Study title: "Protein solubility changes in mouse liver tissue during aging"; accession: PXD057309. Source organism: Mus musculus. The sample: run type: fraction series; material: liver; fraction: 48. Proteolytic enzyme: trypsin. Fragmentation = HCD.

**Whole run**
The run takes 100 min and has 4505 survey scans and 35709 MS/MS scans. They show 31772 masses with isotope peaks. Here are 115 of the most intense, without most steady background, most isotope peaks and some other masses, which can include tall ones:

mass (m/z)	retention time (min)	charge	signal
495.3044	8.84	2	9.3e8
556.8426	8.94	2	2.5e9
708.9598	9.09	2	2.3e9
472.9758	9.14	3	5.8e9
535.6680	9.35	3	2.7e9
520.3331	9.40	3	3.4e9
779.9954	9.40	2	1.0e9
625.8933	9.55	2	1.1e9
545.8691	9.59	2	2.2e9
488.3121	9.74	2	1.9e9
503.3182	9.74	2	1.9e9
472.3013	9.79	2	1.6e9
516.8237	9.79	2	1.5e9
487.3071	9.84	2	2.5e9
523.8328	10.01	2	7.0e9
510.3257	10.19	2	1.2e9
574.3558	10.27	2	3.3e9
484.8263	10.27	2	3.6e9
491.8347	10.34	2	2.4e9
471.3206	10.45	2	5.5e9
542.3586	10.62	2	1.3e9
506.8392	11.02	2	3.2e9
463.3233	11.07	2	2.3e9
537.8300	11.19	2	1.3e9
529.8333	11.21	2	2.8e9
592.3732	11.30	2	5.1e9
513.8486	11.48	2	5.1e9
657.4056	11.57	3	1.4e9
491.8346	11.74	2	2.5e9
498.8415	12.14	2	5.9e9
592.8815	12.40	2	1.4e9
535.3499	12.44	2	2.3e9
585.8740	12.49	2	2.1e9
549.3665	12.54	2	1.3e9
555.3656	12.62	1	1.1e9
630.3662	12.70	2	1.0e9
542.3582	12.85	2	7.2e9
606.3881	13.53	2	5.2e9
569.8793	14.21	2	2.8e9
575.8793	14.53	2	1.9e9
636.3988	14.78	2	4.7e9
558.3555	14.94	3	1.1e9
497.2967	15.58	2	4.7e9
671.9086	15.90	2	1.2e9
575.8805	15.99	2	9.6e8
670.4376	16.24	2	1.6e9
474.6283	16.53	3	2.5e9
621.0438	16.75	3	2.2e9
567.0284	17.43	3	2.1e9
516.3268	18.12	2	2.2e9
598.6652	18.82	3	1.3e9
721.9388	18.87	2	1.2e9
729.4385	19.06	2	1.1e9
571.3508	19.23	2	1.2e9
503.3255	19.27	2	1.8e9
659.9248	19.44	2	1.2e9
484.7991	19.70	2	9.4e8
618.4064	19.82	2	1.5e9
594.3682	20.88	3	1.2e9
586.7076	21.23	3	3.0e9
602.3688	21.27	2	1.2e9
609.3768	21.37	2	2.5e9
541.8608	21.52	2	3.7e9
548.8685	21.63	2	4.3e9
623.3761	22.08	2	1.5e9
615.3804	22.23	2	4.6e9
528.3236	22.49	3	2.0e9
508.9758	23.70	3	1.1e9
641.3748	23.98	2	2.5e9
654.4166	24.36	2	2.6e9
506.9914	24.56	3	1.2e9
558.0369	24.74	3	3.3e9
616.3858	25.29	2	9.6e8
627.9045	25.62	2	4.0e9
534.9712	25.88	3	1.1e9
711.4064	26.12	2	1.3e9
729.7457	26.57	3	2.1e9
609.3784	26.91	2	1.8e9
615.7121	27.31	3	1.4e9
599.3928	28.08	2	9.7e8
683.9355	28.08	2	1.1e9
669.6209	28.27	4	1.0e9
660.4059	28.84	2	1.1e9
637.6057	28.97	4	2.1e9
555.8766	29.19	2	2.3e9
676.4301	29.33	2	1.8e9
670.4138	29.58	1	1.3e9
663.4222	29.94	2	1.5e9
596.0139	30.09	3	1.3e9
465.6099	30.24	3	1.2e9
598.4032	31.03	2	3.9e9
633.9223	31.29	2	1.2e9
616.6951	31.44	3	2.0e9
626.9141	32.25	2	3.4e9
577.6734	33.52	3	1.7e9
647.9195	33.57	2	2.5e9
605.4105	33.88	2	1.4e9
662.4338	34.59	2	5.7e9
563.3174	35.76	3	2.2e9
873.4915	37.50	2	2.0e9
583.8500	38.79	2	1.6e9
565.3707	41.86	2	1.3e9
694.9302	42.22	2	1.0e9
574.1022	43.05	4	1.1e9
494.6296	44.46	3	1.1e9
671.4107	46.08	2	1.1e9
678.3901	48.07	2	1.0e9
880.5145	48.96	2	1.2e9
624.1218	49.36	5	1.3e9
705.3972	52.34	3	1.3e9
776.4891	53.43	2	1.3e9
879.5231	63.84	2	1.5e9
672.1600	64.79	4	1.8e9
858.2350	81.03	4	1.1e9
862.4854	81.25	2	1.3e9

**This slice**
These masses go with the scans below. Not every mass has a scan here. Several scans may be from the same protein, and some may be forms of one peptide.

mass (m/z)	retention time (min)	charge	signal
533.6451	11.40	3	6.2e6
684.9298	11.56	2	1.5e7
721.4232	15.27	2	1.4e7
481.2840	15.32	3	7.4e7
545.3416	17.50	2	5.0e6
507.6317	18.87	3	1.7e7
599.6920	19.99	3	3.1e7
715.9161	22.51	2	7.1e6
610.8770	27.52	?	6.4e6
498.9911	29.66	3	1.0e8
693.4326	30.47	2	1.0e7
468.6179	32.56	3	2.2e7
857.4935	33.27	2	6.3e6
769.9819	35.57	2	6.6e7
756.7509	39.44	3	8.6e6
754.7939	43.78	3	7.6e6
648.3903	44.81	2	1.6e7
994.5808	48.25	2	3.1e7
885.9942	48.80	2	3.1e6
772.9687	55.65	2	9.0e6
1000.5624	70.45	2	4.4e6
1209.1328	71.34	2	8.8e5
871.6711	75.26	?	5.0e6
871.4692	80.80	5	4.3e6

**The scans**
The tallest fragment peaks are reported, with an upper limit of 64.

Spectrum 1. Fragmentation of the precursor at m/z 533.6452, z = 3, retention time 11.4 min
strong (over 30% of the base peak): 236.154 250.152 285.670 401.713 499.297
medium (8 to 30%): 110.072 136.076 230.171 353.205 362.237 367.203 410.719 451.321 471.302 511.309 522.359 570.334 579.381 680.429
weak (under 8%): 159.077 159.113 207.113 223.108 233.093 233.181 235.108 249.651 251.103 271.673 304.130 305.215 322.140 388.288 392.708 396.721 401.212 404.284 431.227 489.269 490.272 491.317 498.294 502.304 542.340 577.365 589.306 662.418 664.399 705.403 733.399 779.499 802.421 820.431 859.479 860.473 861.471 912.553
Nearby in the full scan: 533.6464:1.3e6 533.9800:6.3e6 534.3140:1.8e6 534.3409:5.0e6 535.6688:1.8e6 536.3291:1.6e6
Possible peptides:
- [TMTpro]-GHAYSVTGAK[TMTpro] [99%]
From: Calpain-1 catalytic subunit (Capn1, O35350)
Marked peaks: 451.321 y1, 522.359 y2, 579.381 y3, 680.429 y4, 779.499 y5, 362.237 b1, 499.297 b2, 250.152 b2²⁺, 570.334 b3, 285.670 b3²⁺, 733.399 b4, 367.203 b4²⁺, 820.431 b5, 410.719 b5²⁺, 662.418 y4-H2O, 802.421 b5-H2O, 401.713 b5-H2O²⁺, 471.302 a2, 542.340 a3, 705.403 a4, 159.077 internal TG, 207.113 internal AY-CO, 223.108 internal YS-CO, 233.093 internal YS-H2O, 235.108 internal AY, 251.103 internal YS, 304.130 internal AYS-H2O, 322.140 internal AYS, 110.072 imm. H, 136.076 imm. Y, 305.215 intact tag

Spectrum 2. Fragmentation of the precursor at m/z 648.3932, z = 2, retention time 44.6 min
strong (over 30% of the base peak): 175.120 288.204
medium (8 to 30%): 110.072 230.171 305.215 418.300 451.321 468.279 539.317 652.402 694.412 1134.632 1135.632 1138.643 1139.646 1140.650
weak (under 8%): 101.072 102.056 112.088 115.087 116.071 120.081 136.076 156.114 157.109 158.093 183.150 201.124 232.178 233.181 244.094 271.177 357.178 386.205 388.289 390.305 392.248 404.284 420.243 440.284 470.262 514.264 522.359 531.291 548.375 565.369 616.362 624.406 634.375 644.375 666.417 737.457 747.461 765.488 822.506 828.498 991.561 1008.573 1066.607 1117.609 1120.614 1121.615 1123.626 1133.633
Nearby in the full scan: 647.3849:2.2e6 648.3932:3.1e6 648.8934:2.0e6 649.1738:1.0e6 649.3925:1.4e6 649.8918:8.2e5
Possible peptides:
- [TMTpro]-YAIIGADLR [90%]
From: Leucine carboxyl methyltransferase 1 (Lcmt1, A2RTH5)
Marked peaks: 175.120 y1, 288.204 y2, 531.291 y5, 644.375 y6, 828.498 y8, 468.279 b1, 539.317 b2, 652.402 b3, 765.488 b4, 822.506 b5, 1008.573 b7, 157.109 y1-H2O, 158.093 y1-NH3, 271.177 y2-NH3, 386.205 y3-NH3, 514.264 y5-NH3, 440.284 a1, 624.406 a3, 244.094 internal GAD, 357.178 internal IGAD, 112.088 imm. R-NH3, 136.076 imm. Y, 305.215 intact tag

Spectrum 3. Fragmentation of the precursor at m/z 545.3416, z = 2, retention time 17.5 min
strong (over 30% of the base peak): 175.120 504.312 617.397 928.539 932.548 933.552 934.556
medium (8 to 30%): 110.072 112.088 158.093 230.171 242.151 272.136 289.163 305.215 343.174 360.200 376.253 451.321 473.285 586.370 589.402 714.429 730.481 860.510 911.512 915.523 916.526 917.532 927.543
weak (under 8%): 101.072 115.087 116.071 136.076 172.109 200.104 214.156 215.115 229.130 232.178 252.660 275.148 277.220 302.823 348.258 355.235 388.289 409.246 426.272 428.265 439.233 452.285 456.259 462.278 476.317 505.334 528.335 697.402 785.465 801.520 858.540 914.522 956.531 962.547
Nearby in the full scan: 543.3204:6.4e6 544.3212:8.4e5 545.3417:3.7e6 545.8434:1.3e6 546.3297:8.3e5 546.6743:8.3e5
Possible peptides:
- [TMTpro]-AQILAGGR [99%]
From: Succinate--CoA ligase [GDP-forming] subunit beta, mitochondrial (Suclg2, Q9Z2I8)
Marked peaks: 175.120 y1, 289.163 y3, 360.200 y4, 473.285 y5, 586.370 y6, 714.429 y7, 376.253 b1, 504.312 b2, 617.397 b3, 730.481 b4, 801.520 b5, 858.540 b6, 158.093 y1-NH3, 215.115 y2-NH3, 272.136 y3-NH3, 343.174 y4-NH3, 456.259 y5-NH3, 697.402 y7-NH3, 348.258 a1, 476.317 a2, 589.402 a3, 242.151 internal LAG, 355.235 internal QIL, 426.272 internal QILA, 101.072 imm. Q, 112.088 imm. R-NH3, 305.215 intact tag

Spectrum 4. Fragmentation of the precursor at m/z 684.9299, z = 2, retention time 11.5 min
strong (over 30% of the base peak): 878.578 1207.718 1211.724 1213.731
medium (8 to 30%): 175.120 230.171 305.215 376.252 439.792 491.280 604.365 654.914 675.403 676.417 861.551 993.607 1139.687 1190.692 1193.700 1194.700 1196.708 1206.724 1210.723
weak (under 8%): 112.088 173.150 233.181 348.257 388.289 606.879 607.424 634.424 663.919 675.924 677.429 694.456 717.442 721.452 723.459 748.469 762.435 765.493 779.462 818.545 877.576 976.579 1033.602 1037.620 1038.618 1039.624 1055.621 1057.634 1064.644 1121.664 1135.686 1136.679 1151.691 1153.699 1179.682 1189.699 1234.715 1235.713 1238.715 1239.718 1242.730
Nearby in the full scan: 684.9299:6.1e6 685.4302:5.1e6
Possible peptides:
- [TMTpro]-ADLASK[TMTpro]R [99%]
From: Ras-related protein Rab-5C (Rab5c, P35278)
Marked peaks: 175.120 y1, 607.424 y2, 694.456 y3, 765.493 y4, 878.578 y5, 439.792 y5²⁺, 993.607 y6, 376.252 b1, 491.280 b2, 604.365 b3, 675.403 b4, 762.435 b5, 677.429 y3-NH3, 748.469 y4-NH3, 861.551 y5-NH3, 976.579 y6-NH3, 348.257 a1, 675.924 prec-H2O²⁺, 676.417 prec-NH3²⁺, 112.088 imm. R-NH3, 305.215 intact tag

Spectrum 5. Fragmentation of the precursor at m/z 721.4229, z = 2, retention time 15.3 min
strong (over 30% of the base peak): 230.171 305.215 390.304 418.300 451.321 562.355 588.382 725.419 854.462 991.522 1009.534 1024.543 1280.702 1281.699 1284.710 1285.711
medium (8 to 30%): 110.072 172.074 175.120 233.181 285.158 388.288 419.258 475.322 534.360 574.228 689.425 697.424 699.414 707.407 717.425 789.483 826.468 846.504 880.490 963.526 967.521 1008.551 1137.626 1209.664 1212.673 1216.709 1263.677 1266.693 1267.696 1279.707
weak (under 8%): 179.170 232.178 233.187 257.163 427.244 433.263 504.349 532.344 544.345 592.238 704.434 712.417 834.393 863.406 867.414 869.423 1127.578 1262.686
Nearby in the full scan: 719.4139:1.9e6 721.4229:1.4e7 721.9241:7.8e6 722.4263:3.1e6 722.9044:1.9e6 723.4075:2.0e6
Possible peptides:
- [TMTpro]-LGSYEHK[TMTpro] [99%]
From: Inter-alpha-trypsin inhibitor heavy chain H2 (Itih2, Q61703)
Marked peaks: 451.321 y1, 588.382 y2, 717.425 y3, 880.490 y4, 967.521 y5, 1024.543 y6, 418.300 b1, 475.322 b2, 562.355 b3, 725.419 b4, 854.462 b5, 991.522 b6, 699.414 y3-H2O, 544.345 b3-H2O, 707.407 b4-H2O, 390.304 a1, 534.360 a3, 697.424 a4, 826.468 a5, 963.526 a6, 712.417 prec-H2O²⁺, 110.072 imm. H, 305.215 intact tag

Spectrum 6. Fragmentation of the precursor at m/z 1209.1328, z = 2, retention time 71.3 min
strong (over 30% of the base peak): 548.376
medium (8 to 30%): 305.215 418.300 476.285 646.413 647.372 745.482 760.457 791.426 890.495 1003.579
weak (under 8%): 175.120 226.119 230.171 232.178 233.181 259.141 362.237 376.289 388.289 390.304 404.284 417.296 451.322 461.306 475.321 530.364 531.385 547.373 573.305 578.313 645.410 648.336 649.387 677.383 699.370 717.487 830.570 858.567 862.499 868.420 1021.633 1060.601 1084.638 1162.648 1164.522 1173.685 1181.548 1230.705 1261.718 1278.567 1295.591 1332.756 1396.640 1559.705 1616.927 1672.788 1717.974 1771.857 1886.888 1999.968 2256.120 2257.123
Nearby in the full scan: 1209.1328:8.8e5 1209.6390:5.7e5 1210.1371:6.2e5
Possible peptides:
- [TMTpro]-IIDVIYTNPSEGYGDSLTR [99%]
From: ATP-binding cassette sub-family B member 10, mitochondrial (Abcb10, Q9JI39)
Marked peaks: 175.120 y1, 476.285 y4, 648.336 y6, 868.420 y8, 1181.548 y11, 1295.591 y12, 1396.640 y13, 1559.705 y14, 1672.788 y15, 1771.857 y16, 1886.888 y17, 1999.968 y18, 418.300 b1, 531.385 b2, 646.413 b3, 745.482 b4, 858.567 b5, 1021.633 b6, 259.141 y2-NH3, 573.305 y5-H2O, 1164.522 y11-NH3, 1278.567 y12-NH3, 390.304 a1, 717.487 a4, 830.570 a5, 305.215 intact tag

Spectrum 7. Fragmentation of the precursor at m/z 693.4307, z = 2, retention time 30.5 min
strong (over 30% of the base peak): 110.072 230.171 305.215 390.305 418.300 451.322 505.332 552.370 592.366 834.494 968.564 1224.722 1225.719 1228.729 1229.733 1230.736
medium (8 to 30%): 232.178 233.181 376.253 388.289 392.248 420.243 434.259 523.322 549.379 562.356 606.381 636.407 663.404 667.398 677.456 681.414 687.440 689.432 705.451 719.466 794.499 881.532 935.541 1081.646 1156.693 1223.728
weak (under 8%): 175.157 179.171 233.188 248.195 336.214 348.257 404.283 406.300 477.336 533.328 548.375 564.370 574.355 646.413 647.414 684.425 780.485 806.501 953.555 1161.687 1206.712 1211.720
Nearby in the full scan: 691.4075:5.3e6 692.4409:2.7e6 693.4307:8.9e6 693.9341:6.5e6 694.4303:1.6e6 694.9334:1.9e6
Possible peptides:
- [TMTpro]-ISSLETK[TMTpro] [99%]
From: Coiled-coil domain-containing protein 91 (Ccdc91, Q9D8L5)
Marked peaks: 451.322 y1, 552.370 y2, 681.414 y3, 794.499 y4, 881.532 y5, 968.564 y6, 418.300 b1, 505.332 b2, 592.366 b3, 705.451 b4, 834.494 b5, 935.541 b6, 663.404 y3-H2O, 574.355 b3-H2O, 687.440 b4-H2O, 390.305 a1, 477.336 a2, 564.370 a3, 677.456 a4, 806.501 a5, 684.425 prec-H2O²⁺, 305.215 intact tag

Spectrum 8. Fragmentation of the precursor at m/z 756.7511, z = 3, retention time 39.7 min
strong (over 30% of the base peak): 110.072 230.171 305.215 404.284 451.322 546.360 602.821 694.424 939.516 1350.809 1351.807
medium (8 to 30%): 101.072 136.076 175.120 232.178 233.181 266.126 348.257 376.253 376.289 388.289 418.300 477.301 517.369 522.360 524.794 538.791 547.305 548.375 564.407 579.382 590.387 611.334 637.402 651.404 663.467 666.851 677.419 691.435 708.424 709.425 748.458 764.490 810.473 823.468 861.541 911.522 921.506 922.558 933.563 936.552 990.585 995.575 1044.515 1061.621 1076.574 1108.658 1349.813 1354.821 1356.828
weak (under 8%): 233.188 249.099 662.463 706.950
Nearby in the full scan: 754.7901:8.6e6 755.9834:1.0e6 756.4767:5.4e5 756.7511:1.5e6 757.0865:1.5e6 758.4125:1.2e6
Possible peptides:
- [TMTpro]-LQYTEHQQLEGWK[TMTpro] [99%]
From: Upstream-binding protein 1 (Ubp1, Q811S7)
Marked peaks: 451.322 y1, 637.402 y2, 694.424 y3, 823.468 y4, 936.552 y5, 418.300 b1, 546.360 b2, 709.425 b3, 810.473 b4, 939.516 b5, 1076.574 b6, 538.791 b6²⁺, 602.821 b7²⁺, 666.851 b8²⁺, 921.506 b5-H2O, 911.522 a5, 101.072 imm. Q, 110.072 imm. H, 136.076 imm. Y, 305.215 intact tag

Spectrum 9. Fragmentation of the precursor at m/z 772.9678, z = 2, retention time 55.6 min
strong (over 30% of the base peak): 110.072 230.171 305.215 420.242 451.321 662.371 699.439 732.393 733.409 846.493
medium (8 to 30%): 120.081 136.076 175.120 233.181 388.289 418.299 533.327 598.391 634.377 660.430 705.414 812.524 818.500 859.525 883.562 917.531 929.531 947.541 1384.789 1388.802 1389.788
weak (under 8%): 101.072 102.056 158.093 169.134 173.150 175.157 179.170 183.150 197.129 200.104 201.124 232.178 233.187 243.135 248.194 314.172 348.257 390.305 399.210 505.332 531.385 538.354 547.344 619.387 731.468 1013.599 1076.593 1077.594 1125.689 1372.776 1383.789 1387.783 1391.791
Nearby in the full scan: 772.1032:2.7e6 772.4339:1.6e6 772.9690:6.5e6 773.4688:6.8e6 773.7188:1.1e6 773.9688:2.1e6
Possible peptides:
- [TMTpro]-DLEAITFK[TMTpro] [99%]
From: Calpain-1 catalytic subunit (Capn1, O35350)
Marked peaks: 451.321 y1, 598.391 y2, 699.439 y3, 812.524 y4, 883.562 y5, 1125.689 y7, 420.242 b1, 533.327 b2, 662.371 b3, 733.409 b4, 846.493 b5, 947.541 b6, 929.531 b6-H2O, 1076.593 b7-H2O, 505.332 a2, 634.377 a3, 705.414 a4, 818.500 a5, 243.135 internal LE, 314.172 internal LEA, 102.056 imm. E, 120.081 imm. F, 305.215 intact tag, 1077.594 b7-H2O+i

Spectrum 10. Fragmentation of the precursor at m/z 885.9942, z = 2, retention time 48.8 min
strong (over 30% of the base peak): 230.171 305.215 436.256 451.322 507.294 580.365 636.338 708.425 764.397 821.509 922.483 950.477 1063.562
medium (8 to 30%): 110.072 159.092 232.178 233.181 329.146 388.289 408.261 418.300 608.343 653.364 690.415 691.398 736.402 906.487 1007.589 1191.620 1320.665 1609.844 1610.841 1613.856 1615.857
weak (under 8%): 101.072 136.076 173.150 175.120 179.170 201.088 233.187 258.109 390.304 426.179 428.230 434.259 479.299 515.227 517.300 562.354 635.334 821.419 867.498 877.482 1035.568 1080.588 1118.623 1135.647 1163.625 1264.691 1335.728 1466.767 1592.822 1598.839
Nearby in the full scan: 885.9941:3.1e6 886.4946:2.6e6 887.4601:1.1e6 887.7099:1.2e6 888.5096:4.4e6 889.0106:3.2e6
Possible peptides:
- [TMTpro]-MAEQWLQEK[TMTpro] [99%]
From: Transcription elongation factor SPT6 (Supt6h, Q62383)
Marked peaks: 451.322 y1, 580.365 y2, 708.425 y3, 821.509 y4, 1007.589 y5, 1135.647 y6, 1264.691 y7, 1335.728 y8, 436.256 b1, 507.294 b2, 636.338 b3, 764.397 b4, 950.477 b5, 1063.562 b6, 1191.620 b7, 1320.665 b8, 562.354 y2-H2O, 690.415 y3-H2O, 691.398 y3-NH3, 1118.623 y6-NH3, 408.261 a1, 479.299 a2, 608.343 a3, 736.402 a4, 922.483 a5, 1035.568 a6, 1163.625 a7, 877.482 prec-NH3²⁺, 201.088 internal AE, 258.109 internal EQ, 329.146 internal AEQ, 428.230 internal QWL, 515.227 internal AEQW, 101.072 imm. Q, 159.092 imm. W, 305.215 intact tag

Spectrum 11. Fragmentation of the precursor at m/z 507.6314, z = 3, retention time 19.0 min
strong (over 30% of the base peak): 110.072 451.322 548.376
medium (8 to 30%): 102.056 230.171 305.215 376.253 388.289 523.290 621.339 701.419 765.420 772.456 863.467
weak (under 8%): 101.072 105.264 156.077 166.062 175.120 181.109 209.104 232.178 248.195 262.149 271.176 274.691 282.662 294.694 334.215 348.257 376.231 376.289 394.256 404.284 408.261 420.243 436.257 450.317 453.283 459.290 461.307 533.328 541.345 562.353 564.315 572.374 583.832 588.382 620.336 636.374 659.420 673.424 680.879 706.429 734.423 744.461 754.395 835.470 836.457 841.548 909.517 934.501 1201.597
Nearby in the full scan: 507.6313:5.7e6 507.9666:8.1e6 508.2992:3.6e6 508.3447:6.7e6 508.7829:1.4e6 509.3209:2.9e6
Possible peptides:
- [TMTpro]-AM[Oxidation]LEAHPK[TMTpro] [99%]
From: L-gulonolactone oxidase (Gulo, P58710)
Marked peaks: 451.322 y1, 548.376 y2, 274.691 y2²⁺, 376.253 b1, 523.290 b2, 636.374 b3, 765.420 b4, 836.457 b5, 564.315 y7-H2O²⁺, 459.290 b2-CH4SO, 572.374 b3-CH4SO, 701.419 b4-CH4SO, 772.456 b5-CH4SO, 909.517 b6-CH4SO, 348.257 a1, 181.109 internal AH-CO, 209.104 internal AH, 102.056 imm. E, 110.072 imm. H, 305.215 intact tag

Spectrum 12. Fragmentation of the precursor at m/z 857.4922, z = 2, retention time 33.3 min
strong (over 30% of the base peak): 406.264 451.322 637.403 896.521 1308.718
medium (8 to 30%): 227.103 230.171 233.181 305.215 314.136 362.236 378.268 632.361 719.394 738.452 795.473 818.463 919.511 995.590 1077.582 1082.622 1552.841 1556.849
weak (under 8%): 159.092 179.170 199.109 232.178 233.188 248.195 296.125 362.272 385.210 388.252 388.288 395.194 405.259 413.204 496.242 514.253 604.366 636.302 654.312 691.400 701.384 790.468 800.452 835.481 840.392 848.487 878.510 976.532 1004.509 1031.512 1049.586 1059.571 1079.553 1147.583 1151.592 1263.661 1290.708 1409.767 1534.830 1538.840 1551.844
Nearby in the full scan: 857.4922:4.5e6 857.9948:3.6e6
Possible peptides:
- [TMTpro]-TPESVTGTWK[TMTpro] [99%]
From: V-set and immunoglobulin domain containing 4 (Vsig4, F6TUL9)
Marked peaks: 451.322 y1, 637.403 y2, 738.452 y3, 795.473 y4, 896.521 y5, 995.590 y6, 1082.622 y7, 1308.718 y9, 406.264 b1, 632.361 b3, 719.394 b4, 818.463 b5, 919.511 b6, 976.532 b7, 1077.582 b8, 1263.661 b9, 878.510 y5-H2O, 1290.708 y9-H2O, 701.384 b4-H2O, 800.452 b5-H2O, 1059.571 b8-H2O, 378.268 a1, 604.366 a3, 691.400 a4, 790.468 a5, 1049.586 a8, 848.487 prec-H2O²⁺, 199.109 internal PE-CO, 227.103 internal PE, 296.125 internal PES-H2O, 314.136 internal PES, 413.204 internal PESV, 514.253 internal PESVT, 159.092 imm. W, 305.215 intact tag

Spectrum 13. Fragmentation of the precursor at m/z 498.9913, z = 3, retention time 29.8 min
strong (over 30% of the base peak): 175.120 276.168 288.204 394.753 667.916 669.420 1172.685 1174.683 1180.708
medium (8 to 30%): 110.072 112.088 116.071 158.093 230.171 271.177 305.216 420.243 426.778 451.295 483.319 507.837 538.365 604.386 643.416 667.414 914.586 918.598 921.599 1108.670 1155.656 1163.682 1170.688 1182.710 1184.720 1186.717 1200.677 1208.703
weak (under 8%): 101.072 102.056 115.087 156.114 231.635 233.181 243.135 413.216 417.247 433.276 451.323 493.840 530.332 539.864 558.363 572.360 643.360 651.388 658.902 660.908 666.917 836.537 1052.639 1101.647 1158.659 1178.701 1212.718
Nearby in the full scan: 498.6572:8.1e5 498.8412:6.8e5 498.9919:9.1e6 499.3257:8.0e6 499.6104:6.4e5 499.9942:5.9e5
Possible peptides:
- [TMTpro]-DK[TMTpro]IIELR [99%]
From: V-set and immunoglobulin domain containing 4 (Vsig4, F6TUL9)
Marked peaks: 175.120 y1, 288.204 y2, 417.247 y3, 530.332 y4, 643.416 y5, 538.365 y6²⁺, 420.243 b1, 426.778 b2²⁺, 483.319 b3²⁺, 539.864 b4²⁺, 604.386 b5²⁺, 158.093 y1-NH3, 271.177 y2-NH3, 102.056 imm. E, 112.088 imm. R-NH3, 305.216 intact tag

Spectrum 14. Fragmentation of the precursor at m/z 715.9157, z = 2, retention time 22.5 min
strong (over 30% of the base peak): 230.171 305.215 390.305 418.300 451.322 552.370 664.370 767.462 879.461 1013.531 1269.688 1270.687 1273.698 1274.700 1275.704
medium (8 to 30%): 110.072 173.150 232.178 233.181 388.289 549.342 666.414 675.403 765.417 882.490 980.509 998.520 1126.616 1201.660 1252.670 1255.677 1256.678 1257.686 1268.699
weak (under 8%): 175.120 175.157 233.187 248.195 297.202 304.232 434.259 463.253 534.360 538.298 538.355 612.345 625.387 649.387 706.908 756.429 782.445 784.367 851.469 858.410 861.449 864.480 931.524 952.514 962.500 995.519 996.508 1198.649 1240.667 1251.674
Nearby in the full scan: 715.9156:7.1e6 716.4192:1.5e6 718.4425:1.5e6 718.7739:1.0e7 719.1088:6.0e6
Possible peptides:
- [TMTpro]-LMDTNTK[TMTpro] [99%]
From: Serine/threonine-protein kinase mTOR (Mtor, Q9JLN9)
Marked peaks: 451.322 y1, 552.370 y2, 666.414 y3, 767.462 y4, 882.490 y5, 1013.531 y6, 418.300 b1, 549.342 b2, 664.370 b3, 765.417 b4, 879.461 b5, 980.509 b6, 534.360 y2-H2O, 649.387 y3-NH3, 864.480 y5-H2O, 995.519 y6-H2O, 996.508 y6-NH3, 861.449 b5-H2O, 962.500 b6-H2O, 390.305 a1, 851.469 a5, 952.514 a6, 706.908 prec-H2O²⁺, 305.215 intact tag

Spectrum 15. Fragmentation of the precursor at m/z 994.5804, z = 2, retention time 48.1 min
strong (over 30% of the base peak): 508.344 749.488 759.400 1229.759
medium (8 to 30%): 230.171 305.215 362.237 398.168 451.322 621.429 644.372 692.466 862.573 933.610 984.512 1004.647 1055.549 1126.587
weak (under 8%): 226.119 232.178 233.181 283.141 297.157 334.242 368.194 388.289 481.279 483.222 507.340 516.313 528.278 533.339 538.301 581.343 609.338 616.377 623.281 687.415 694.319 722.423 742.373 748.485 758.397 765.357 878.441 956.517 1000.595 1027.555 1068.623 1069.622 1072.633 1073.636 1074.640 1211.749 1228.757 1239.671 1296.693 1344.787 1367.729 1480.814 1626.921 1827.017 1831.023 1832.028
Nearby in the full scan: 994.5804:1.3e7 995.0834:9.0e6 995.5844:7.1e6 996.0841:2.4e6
Possible peptides:
- [TMTpro]-GPGQDPQAALGALGK[TMTpro] [99%]
From: Valine--tRNA ligase (Vars1, Q9Z1Q9)
Marked peaks: 451.322 y1, 508.344 y2, 621.429 y3, 692.466 y4, 749.488 y5, 862.573 y6, 933.610 y7, 1004.647 y8, 1229.759 y10, 1344.787 y11, 1626.921 y14, 362.237 b1, 516.313 b3, 644.372 b4, 759.400 b5, 984.512 b7, 1055.549 b8, 1126.587 b9, 1239.671 b10, 1296.693 b11, 1367.729 b12, 1480.814 b13, 742.373 b5-NH3, 334.242 a1, 616.377 a4, 956.517 a7, 1027.555 a8, 226.119 internal PQ, 283.141 internal PGQ, 297.157 internal PQA, 368.194 internal PQAA, 398.168 internal PGQD, 481.279 internal PQAAL, 538.301 internal PQAALG, 623.281 internal PGQDPQ, 305.215 intact tag

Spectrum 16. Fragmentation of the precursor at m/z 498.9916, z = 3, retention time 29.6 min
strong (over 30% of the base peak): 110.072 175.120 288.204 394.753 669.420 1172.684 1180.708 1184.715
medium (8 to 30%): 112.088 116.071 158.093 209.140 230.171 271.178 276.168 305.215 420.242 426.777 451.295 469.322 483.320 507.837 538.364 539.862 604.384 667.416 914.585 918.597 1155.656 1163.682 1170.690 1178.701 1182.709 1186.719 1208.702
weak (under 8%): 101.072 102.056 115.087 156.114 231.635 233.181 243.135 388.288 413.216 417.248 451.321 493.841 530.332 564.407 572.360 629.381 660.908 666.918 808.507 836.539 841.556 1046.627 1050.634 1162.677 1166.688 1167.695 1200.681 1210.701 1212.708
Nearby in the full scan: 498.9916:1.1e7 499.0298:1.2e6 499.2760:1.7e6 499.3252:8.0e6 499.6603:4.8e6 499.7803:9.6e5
The same precursor as scan 13 and at about the same time. The peaks in common include that scan's b3²⁺, b4²⁺, b5²⁺, y1, y2, y3, y4 and y6²⁺.
Possible peptides:
- [TMTpro]-DK[TMTpro]IIELR [99%]
From: V-set and immunoglobulin domain containing 4 (Vsig4, F6TUL9)
Marked peaks: 175.120 y1, 288.204 y2, 417.248 y3, 530.332 y4, 538.364 y6²⁺, 420.242 b1, 426.777 b2²⁺, 483.320 b3²⁺, 539.862 b4²⁺, 604.384 b5²⁺, 158.093 y1-NH3, 271.178 y2-NH3, 102.056 imm. E, 112.088 imm. R-NH3, 305.215 intact tag

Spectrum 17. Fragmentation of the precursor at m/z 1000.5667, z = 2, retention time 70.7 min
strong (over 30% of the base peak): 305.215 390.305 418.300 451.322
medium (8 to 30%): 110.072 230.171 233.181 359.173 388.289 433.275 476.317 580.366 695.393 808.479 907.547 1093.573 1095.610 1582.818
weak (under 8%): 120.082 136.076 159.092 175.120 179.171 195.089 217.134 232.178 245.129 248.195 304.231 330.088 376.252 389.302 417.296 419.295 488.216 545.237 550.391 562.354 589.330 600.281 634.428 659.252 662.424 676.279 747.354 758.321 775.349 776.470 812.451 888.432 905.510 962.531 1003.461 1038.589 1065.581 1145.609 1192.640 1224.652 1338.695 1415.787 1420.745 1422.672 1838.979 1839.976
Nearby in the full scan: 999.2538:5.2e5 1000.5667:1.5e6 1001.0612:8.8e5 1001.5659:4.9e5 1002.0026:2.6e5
Possible peptides:
- [TMTpro]-LPFNEGMVLDEK[TMTpro] [90%]
From: ATP-binding cassette sub-family B member 10, mitochondrial (Abcb10, Q9JI39)
Marked peaks: 451.322 y1, 580.366 y2, 695.393 y3, 808.479 y4, 907.547 y5, 1038.589 y6, 1095.610 y7, 1224.652 y8, 1338.695 y9, 1582.818 y11, 418.300 b1, 662.424 b3, 776.470 b4, 905.510 b5, 962.531 b6, 1093.573 b7, 1192.640 b8, 1420.745 b10, 562.354 y2-H2O, 390.305 a1, 634.428 a3, 1065.581 a7, 217.134 internal PF-CO, 245.129 internal PF, 359.173 internal PFN, 488.216 internal PFNE, 545.237 internal PFNEG, 676.279 internal PFNEGM, 120.082 imm. F, 305.215 intact tag

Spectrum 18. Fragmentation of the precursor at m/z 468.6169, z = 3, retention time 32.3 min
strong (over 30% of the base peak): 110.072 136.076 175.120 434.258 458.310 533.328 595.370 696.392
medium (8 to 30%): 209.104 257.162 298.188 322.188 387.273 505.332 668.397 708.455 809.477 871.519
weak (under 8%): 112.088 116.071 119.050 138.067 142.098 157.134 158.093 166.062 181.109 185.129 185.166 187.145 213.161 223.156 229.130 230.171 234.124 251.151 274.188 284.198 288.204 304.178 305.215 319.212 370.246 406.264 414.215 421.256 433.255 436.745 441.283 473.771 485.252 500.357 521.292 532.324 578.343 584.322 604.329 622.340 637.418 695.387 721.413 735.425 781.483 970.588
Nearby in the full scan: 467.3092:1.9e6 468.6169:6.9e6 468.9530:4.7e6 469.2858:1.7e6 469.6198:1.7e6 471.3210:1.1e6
Possible peptides:
- [TMTpro]-EVYLHAIVR [99%]
From: Valine--tRNA ligase (Vars1, Q9Z1Q9)
Marked peaks: 175.120 y1, 274.188 y2, 387.273 y3, 458.310 y4, 595.370 y5, 298.188 y5²⁺, 708.455 y6, 871.519 y7, 970.588 y8, 434.258 b1, 533.328 b2, 696.392 b3, 809.477 b4, 473.771 b5²⁺, 158.093 y1-NH3, 257.162 y2-NH3, 370.246 y3-NH3, 441.283 y4-NH3, 578.343 y5-NH3, 406.264 a1, 505.332 a2, 668.397 a3, 781.483 a4, 157.134 internal AI-CO, 181.109 internal HA-CO, 185.129 internal AI, 185.166 internal IV-CO, 209.104 internal HA, 213.161 internal IV, 223.156 internal LH-CO, 251.151 internal LH, 284.198 internal AIV, 322.188 internal LHA, 414.215 internal YLH, 421.256 internal HAIV, 485.252 internal YLHA, 110.072 imm. H, 112.088 imm. R-NH3, 136.076 imm. Y, 305.215 intact tag

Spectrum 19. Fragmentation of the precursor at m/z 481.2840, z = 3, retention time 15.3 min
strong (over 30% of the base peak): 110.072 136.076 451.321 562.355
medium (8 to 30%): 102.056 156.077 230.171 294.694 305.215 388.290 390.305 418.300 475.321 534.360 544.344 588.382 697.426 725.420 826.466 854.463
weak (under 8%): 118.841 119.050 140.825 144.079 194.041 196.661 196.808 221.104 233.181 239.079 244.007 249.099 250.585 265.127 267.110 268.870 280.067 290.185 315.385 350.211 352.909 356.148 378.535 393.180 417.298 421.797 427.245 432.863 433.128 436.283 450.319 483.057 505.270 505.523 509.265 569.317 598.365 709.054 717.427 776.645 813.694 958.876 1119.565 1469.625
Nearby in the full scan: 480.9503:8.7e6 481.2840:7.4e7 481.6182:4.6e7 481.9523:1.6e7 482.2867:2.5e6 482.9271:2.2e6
Same neutral mass as scan 5, in a different charge state and at about the same time. Recurring here: scan 5's b1, b2, b3, b4, b5, y1, y2 and y3.
Possible peptides:
- [TMTpro]-LGSYEHK[TMTpro] [99%]
From: Inter-alpha-trypsin inhibitor heavy chain H2 (Itih2, Q61703)
Marked peaks: 451.321 y1, 588.382 y2, 294.694 y2²⁺, 717.427 y3, 418.300 b1, 475.321 b2, 562.355 b3, 725.420 b4, 854.463 b5, 350.211 y3-H2O²⁺, 544.344 b3-H2O, 390.305 a1, 534.360 a3, 697.426 a4, 826.466 a5, 249.099 internal EH-H2O, 267.110 internal EH, 102.056 imm. E, 110.072 imm. H, 136.076 imm. Y, 305.215 intact tag

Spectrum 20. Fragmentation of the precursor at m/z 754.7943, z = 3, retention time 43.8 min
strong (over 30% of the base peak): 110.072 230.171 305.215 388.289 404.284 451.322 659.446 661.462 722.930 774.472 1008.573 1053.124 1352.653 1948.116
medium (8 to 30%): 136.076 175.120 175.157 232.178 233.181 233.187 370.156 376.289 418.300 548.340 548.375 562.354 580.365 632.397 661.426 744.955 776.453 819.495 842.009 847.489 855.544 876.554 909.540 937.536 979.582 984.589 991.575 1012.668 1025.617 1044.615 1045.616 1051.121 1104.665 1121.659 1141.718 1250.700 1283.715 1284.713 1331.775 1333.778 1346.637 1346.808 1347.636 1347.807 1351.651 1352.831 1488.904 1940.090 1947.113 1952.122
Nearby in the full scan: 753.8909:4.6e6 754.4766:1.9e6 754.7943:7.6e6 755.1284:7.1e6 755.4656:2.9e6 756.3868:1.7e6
Possible peptides:
- [Acetyl]-ALK[TMTpro]DYAIEK[TMTpro]EK[TMTpro] [99%]
From: DNA replication licensing factor MCM7 (Mcm7, Q61881)
Marked peaks: 451.322 y1, 580.365 y2, 1012.668 y3, 1141.718 y4, 1488.904 y7, 744.955 y7²⁺, 659.446 b3, 774.472 b4, 937.536 b5, 1008.573 b6, 1121.659 b7, 1250.700 b8, 842.009 b9²⁺, 562.354 y2-H2O, 909.540 a5, 661.426 internal LK[TMTpro]D, 136.076 imm. Y, 305.215 intact tag

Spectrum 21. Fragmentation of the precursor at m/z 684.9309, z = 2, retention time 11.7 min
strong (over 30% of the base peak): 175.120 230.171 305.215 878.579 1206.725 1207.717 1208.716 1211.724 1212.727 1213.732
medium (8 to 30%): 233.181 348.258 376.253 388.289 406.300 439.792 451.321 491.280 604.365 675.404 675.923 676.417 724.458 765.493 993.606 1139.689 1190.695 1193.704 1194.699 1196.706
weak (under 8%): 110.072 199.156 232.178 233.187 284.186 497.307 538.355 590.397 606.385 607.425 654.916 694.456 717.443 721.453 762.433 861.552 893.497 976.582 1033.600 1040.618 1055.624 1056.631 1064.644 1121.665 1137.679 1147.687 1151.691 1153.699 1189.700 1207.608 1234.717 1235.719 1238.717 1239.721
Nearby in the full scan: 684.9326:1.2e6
Same precursor as scan 4 and at about the same time. Recurring here: scan 4's b5, y1, y2, y3, y4, y5, y5²⁺ and y6.
Possible peptides:
- [TMTpro]-ADLASK[TMTpro]R [99%]
From: Ras-related protein Rab-5C (Rab5c, P35278)
Marked peaks: 175.120 y1, 607.425 y2, 694.456 y3, 765.493 y4, 878.579 y5, 439.792 y5²⁺, 993.606 y6, 497.307 y6²⁺, 376.253 b1, 491.280 b2, 604.365 b3, 675.404 b4, 762.433 b5, 590.397 y2-NH3, 861.552 y5-NH3, 976.582 y6-NH3, 348.258 a1, 675.923 prec-H2O²⁺, 676.417 prec-NH3²⁺, 305.215 intact tag

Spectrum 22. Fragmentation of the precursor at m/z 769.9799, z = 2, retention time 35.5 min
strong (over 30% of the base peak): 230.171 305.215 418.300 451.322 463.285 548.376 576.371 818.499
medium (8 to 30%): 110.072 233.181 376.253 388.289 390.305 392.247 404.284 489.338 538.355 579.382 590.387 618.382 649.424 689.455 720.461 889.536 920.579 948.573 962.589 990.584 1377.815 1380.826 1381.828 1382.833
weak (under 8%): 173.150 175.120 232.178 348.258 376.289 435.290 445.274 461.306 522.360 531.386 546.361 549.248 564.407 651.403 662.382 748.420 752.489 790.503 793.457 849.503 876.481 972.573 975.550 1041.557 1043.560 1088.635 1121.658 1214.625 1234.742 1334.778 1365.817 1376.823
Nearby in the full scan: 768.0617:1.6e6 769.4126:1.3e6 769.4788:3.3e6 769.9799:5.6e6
Possible peptides:
- [TMTpro]-SAILEATPK[TMTpro] at M+1 [90%]
From: Ribosome-binding protein 1 (Rrbp1, Q99PL5)
Marked peaks: 451.322 y1, 548.376 y2, 649.424 y3, 720.461 y4, 849.503 y5, 962.589 y6, 392.247 b1, 463.285 b2, 576.371 b3, 689.455 b4, 818.499 b5, 889.536 b6, 990.584 b7, 445.274 b2-H2O, 972.573 b7-H2O, 435.290 a2, 790.503 a5, 305.215 intact tag

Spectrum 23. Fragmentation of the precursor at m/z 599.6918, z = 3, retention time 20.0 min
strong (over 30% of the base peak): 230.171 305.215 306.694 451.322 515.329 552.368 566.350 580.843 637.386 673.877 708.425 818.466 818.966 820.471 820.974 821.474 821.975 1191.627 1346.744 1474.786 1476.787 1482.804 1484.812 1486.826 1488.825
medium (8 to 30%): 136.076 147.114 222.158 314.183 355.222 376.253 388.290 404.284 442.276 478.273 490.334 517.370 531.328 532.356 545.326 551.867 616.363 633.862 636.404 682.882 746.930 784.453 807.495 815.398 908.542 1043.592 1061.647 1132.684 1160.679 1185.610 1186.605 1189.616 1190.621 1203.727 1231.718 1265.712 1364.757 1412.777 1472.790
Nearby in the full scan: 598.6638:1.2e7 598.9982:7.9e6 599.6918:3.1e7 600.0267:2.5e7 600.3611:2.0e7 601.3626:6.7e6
Possible peptides:
- [TMTpro]-ARPPYTVAADK[TMTpro] [99%]
From: tRNA endonuclease ANKZF1 (Ankzf1, Q80UU1)
Marked peaks: 451.322 y1, 566.350 y2, 637.386 y3, 708.425 y4, 807.495 y5, 908.542 y6, 1265.712 y9, 376.253 b1, 532.356 b2, 545.326 b7²⁺, 1160.679 b8, 580.843 b8²⁺, 1231.718 b9, 616.363 b9²⁺, 1346.744 b10, 673.877 b10²⁺, 515.329 b2-NH3, 306.694 b3-NH3²⁺, 355.222 b4-NH3²⁺, 1132.684 a8, 1203.727 a9, 136.076 imm. Y, 305.215 intact tag

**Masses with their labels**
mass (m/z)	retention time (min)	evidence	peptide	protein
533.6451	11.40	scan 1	[TMTpro]-GHAYSVTGAK[TMTpro]	Capn1
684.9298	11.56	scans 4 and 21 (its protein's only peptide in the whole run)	[TMTpro]-ADLASK[TMTpro]R	Rab5c (rests on one peptide)
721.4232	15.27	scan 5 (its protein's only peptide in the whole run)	[TMTpro]-LGSYEHK[TMTpro]	Itih2 (rests on one peptide)
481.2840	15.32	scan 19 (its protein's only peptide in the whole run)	[TMTpro]-LGSYEHK[TMTpro]	Itih2 (rests on one peptide)
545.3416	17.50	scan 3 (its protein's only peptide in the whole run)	[TMTpro]-AQILAGGR	Suclg2 (rests on one peptide)
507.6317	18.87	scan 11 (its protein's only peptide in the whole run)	[TMTpro]-AM[Oxidation]LEAHPK[TMTpro]	Gulo (rests on one peptide)
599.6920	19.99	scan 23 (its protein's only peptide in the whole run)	[TMTpro]-ARPPYTVAADK[TMTpro]	Ankzf1 (rests on one peptide)
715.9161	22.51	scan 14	[TMTpro]-LMDTNTK[TMTpro]	Mtor
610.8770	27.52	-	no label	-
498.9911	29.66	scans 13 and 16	[TMTpro]-DK[TMTpro]IIELR	Vsig4
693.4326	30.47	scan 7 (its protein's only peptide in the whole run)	[TMTpro]-ISSLETK[TMTpro]	Ccdc91 (rests on one peptide)
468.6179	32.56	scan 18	[TMTpro]-EVYLHAIVR	Vars1
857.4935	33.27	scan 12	[TMTpro]-TPESVTGTWK[TMTpro]	Vsig4
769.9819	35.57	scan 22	[TMTpro]-SAILEATPK[TMTpro] at M+1	Rrbp1
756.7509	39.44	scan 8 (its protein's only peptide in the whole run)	[TMTpro]-LQYTEHQQLEGWK[TMTpro]	Ubp1 (rests on one peptide)
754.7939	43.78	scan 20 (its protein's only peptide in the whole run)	[Acetyl]-ALK[TMTpro]DYAIEK[TMTpro]EK[TMTpro]	Mcm7 (rests on one peptide)
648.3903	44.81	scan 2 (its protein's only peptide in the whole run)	[TMTpro]-YAIIGADLR	Lcmt1 (rests on one peptide)
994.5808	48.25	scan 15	[TMTpro]-GPGQDPQAALGALGK[TMTpro]	Vars1
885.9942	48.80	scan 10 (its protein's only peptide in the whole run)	[TMTpro]-MAEQWLQEK[TMTpro]	Supt6h (rests on one peptide)
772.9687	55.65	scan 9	[TMTpro]-DLEAITFK[TMTpro]	Capn1
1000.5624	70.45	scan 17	[TMTpro]-LPFNEGMVLDEK[TMTpro]	Abcb10
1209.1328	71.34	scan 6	[TMTpro]-IIDVIYTNPSEGYGDSLTR	Abcb10
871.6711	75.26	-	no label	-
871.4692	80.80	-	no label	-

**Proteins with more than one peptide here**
- Scans 1 and 9: 2 peptides of Calpain-1 catalytic subunit (Capn1, O35350). These scans cover residues 259-266 and 271-280 of its 713 residues.
- Scans 6 and 17: 2 peptides of ATP-binding cassette sub-family B member 10, mitochondrial (Abcb10, Q9JI39). These scans cover residues 160-178 and 440-451 of its 715 residues.
- Scans 12, 13 and 16: 2 peptides of V-set and immunoglobulin domain containing 4 (Vsig4, F6TUL9). These scans cover residues 25-34 and 128-134 of its 280 residues.
- Scans 15 and 18: 2 peptides of Valine--tRNA ligase (Vars1, Q9Z1Q9). These scans cover residues 123-137 and 847-855 of its 1263 residues.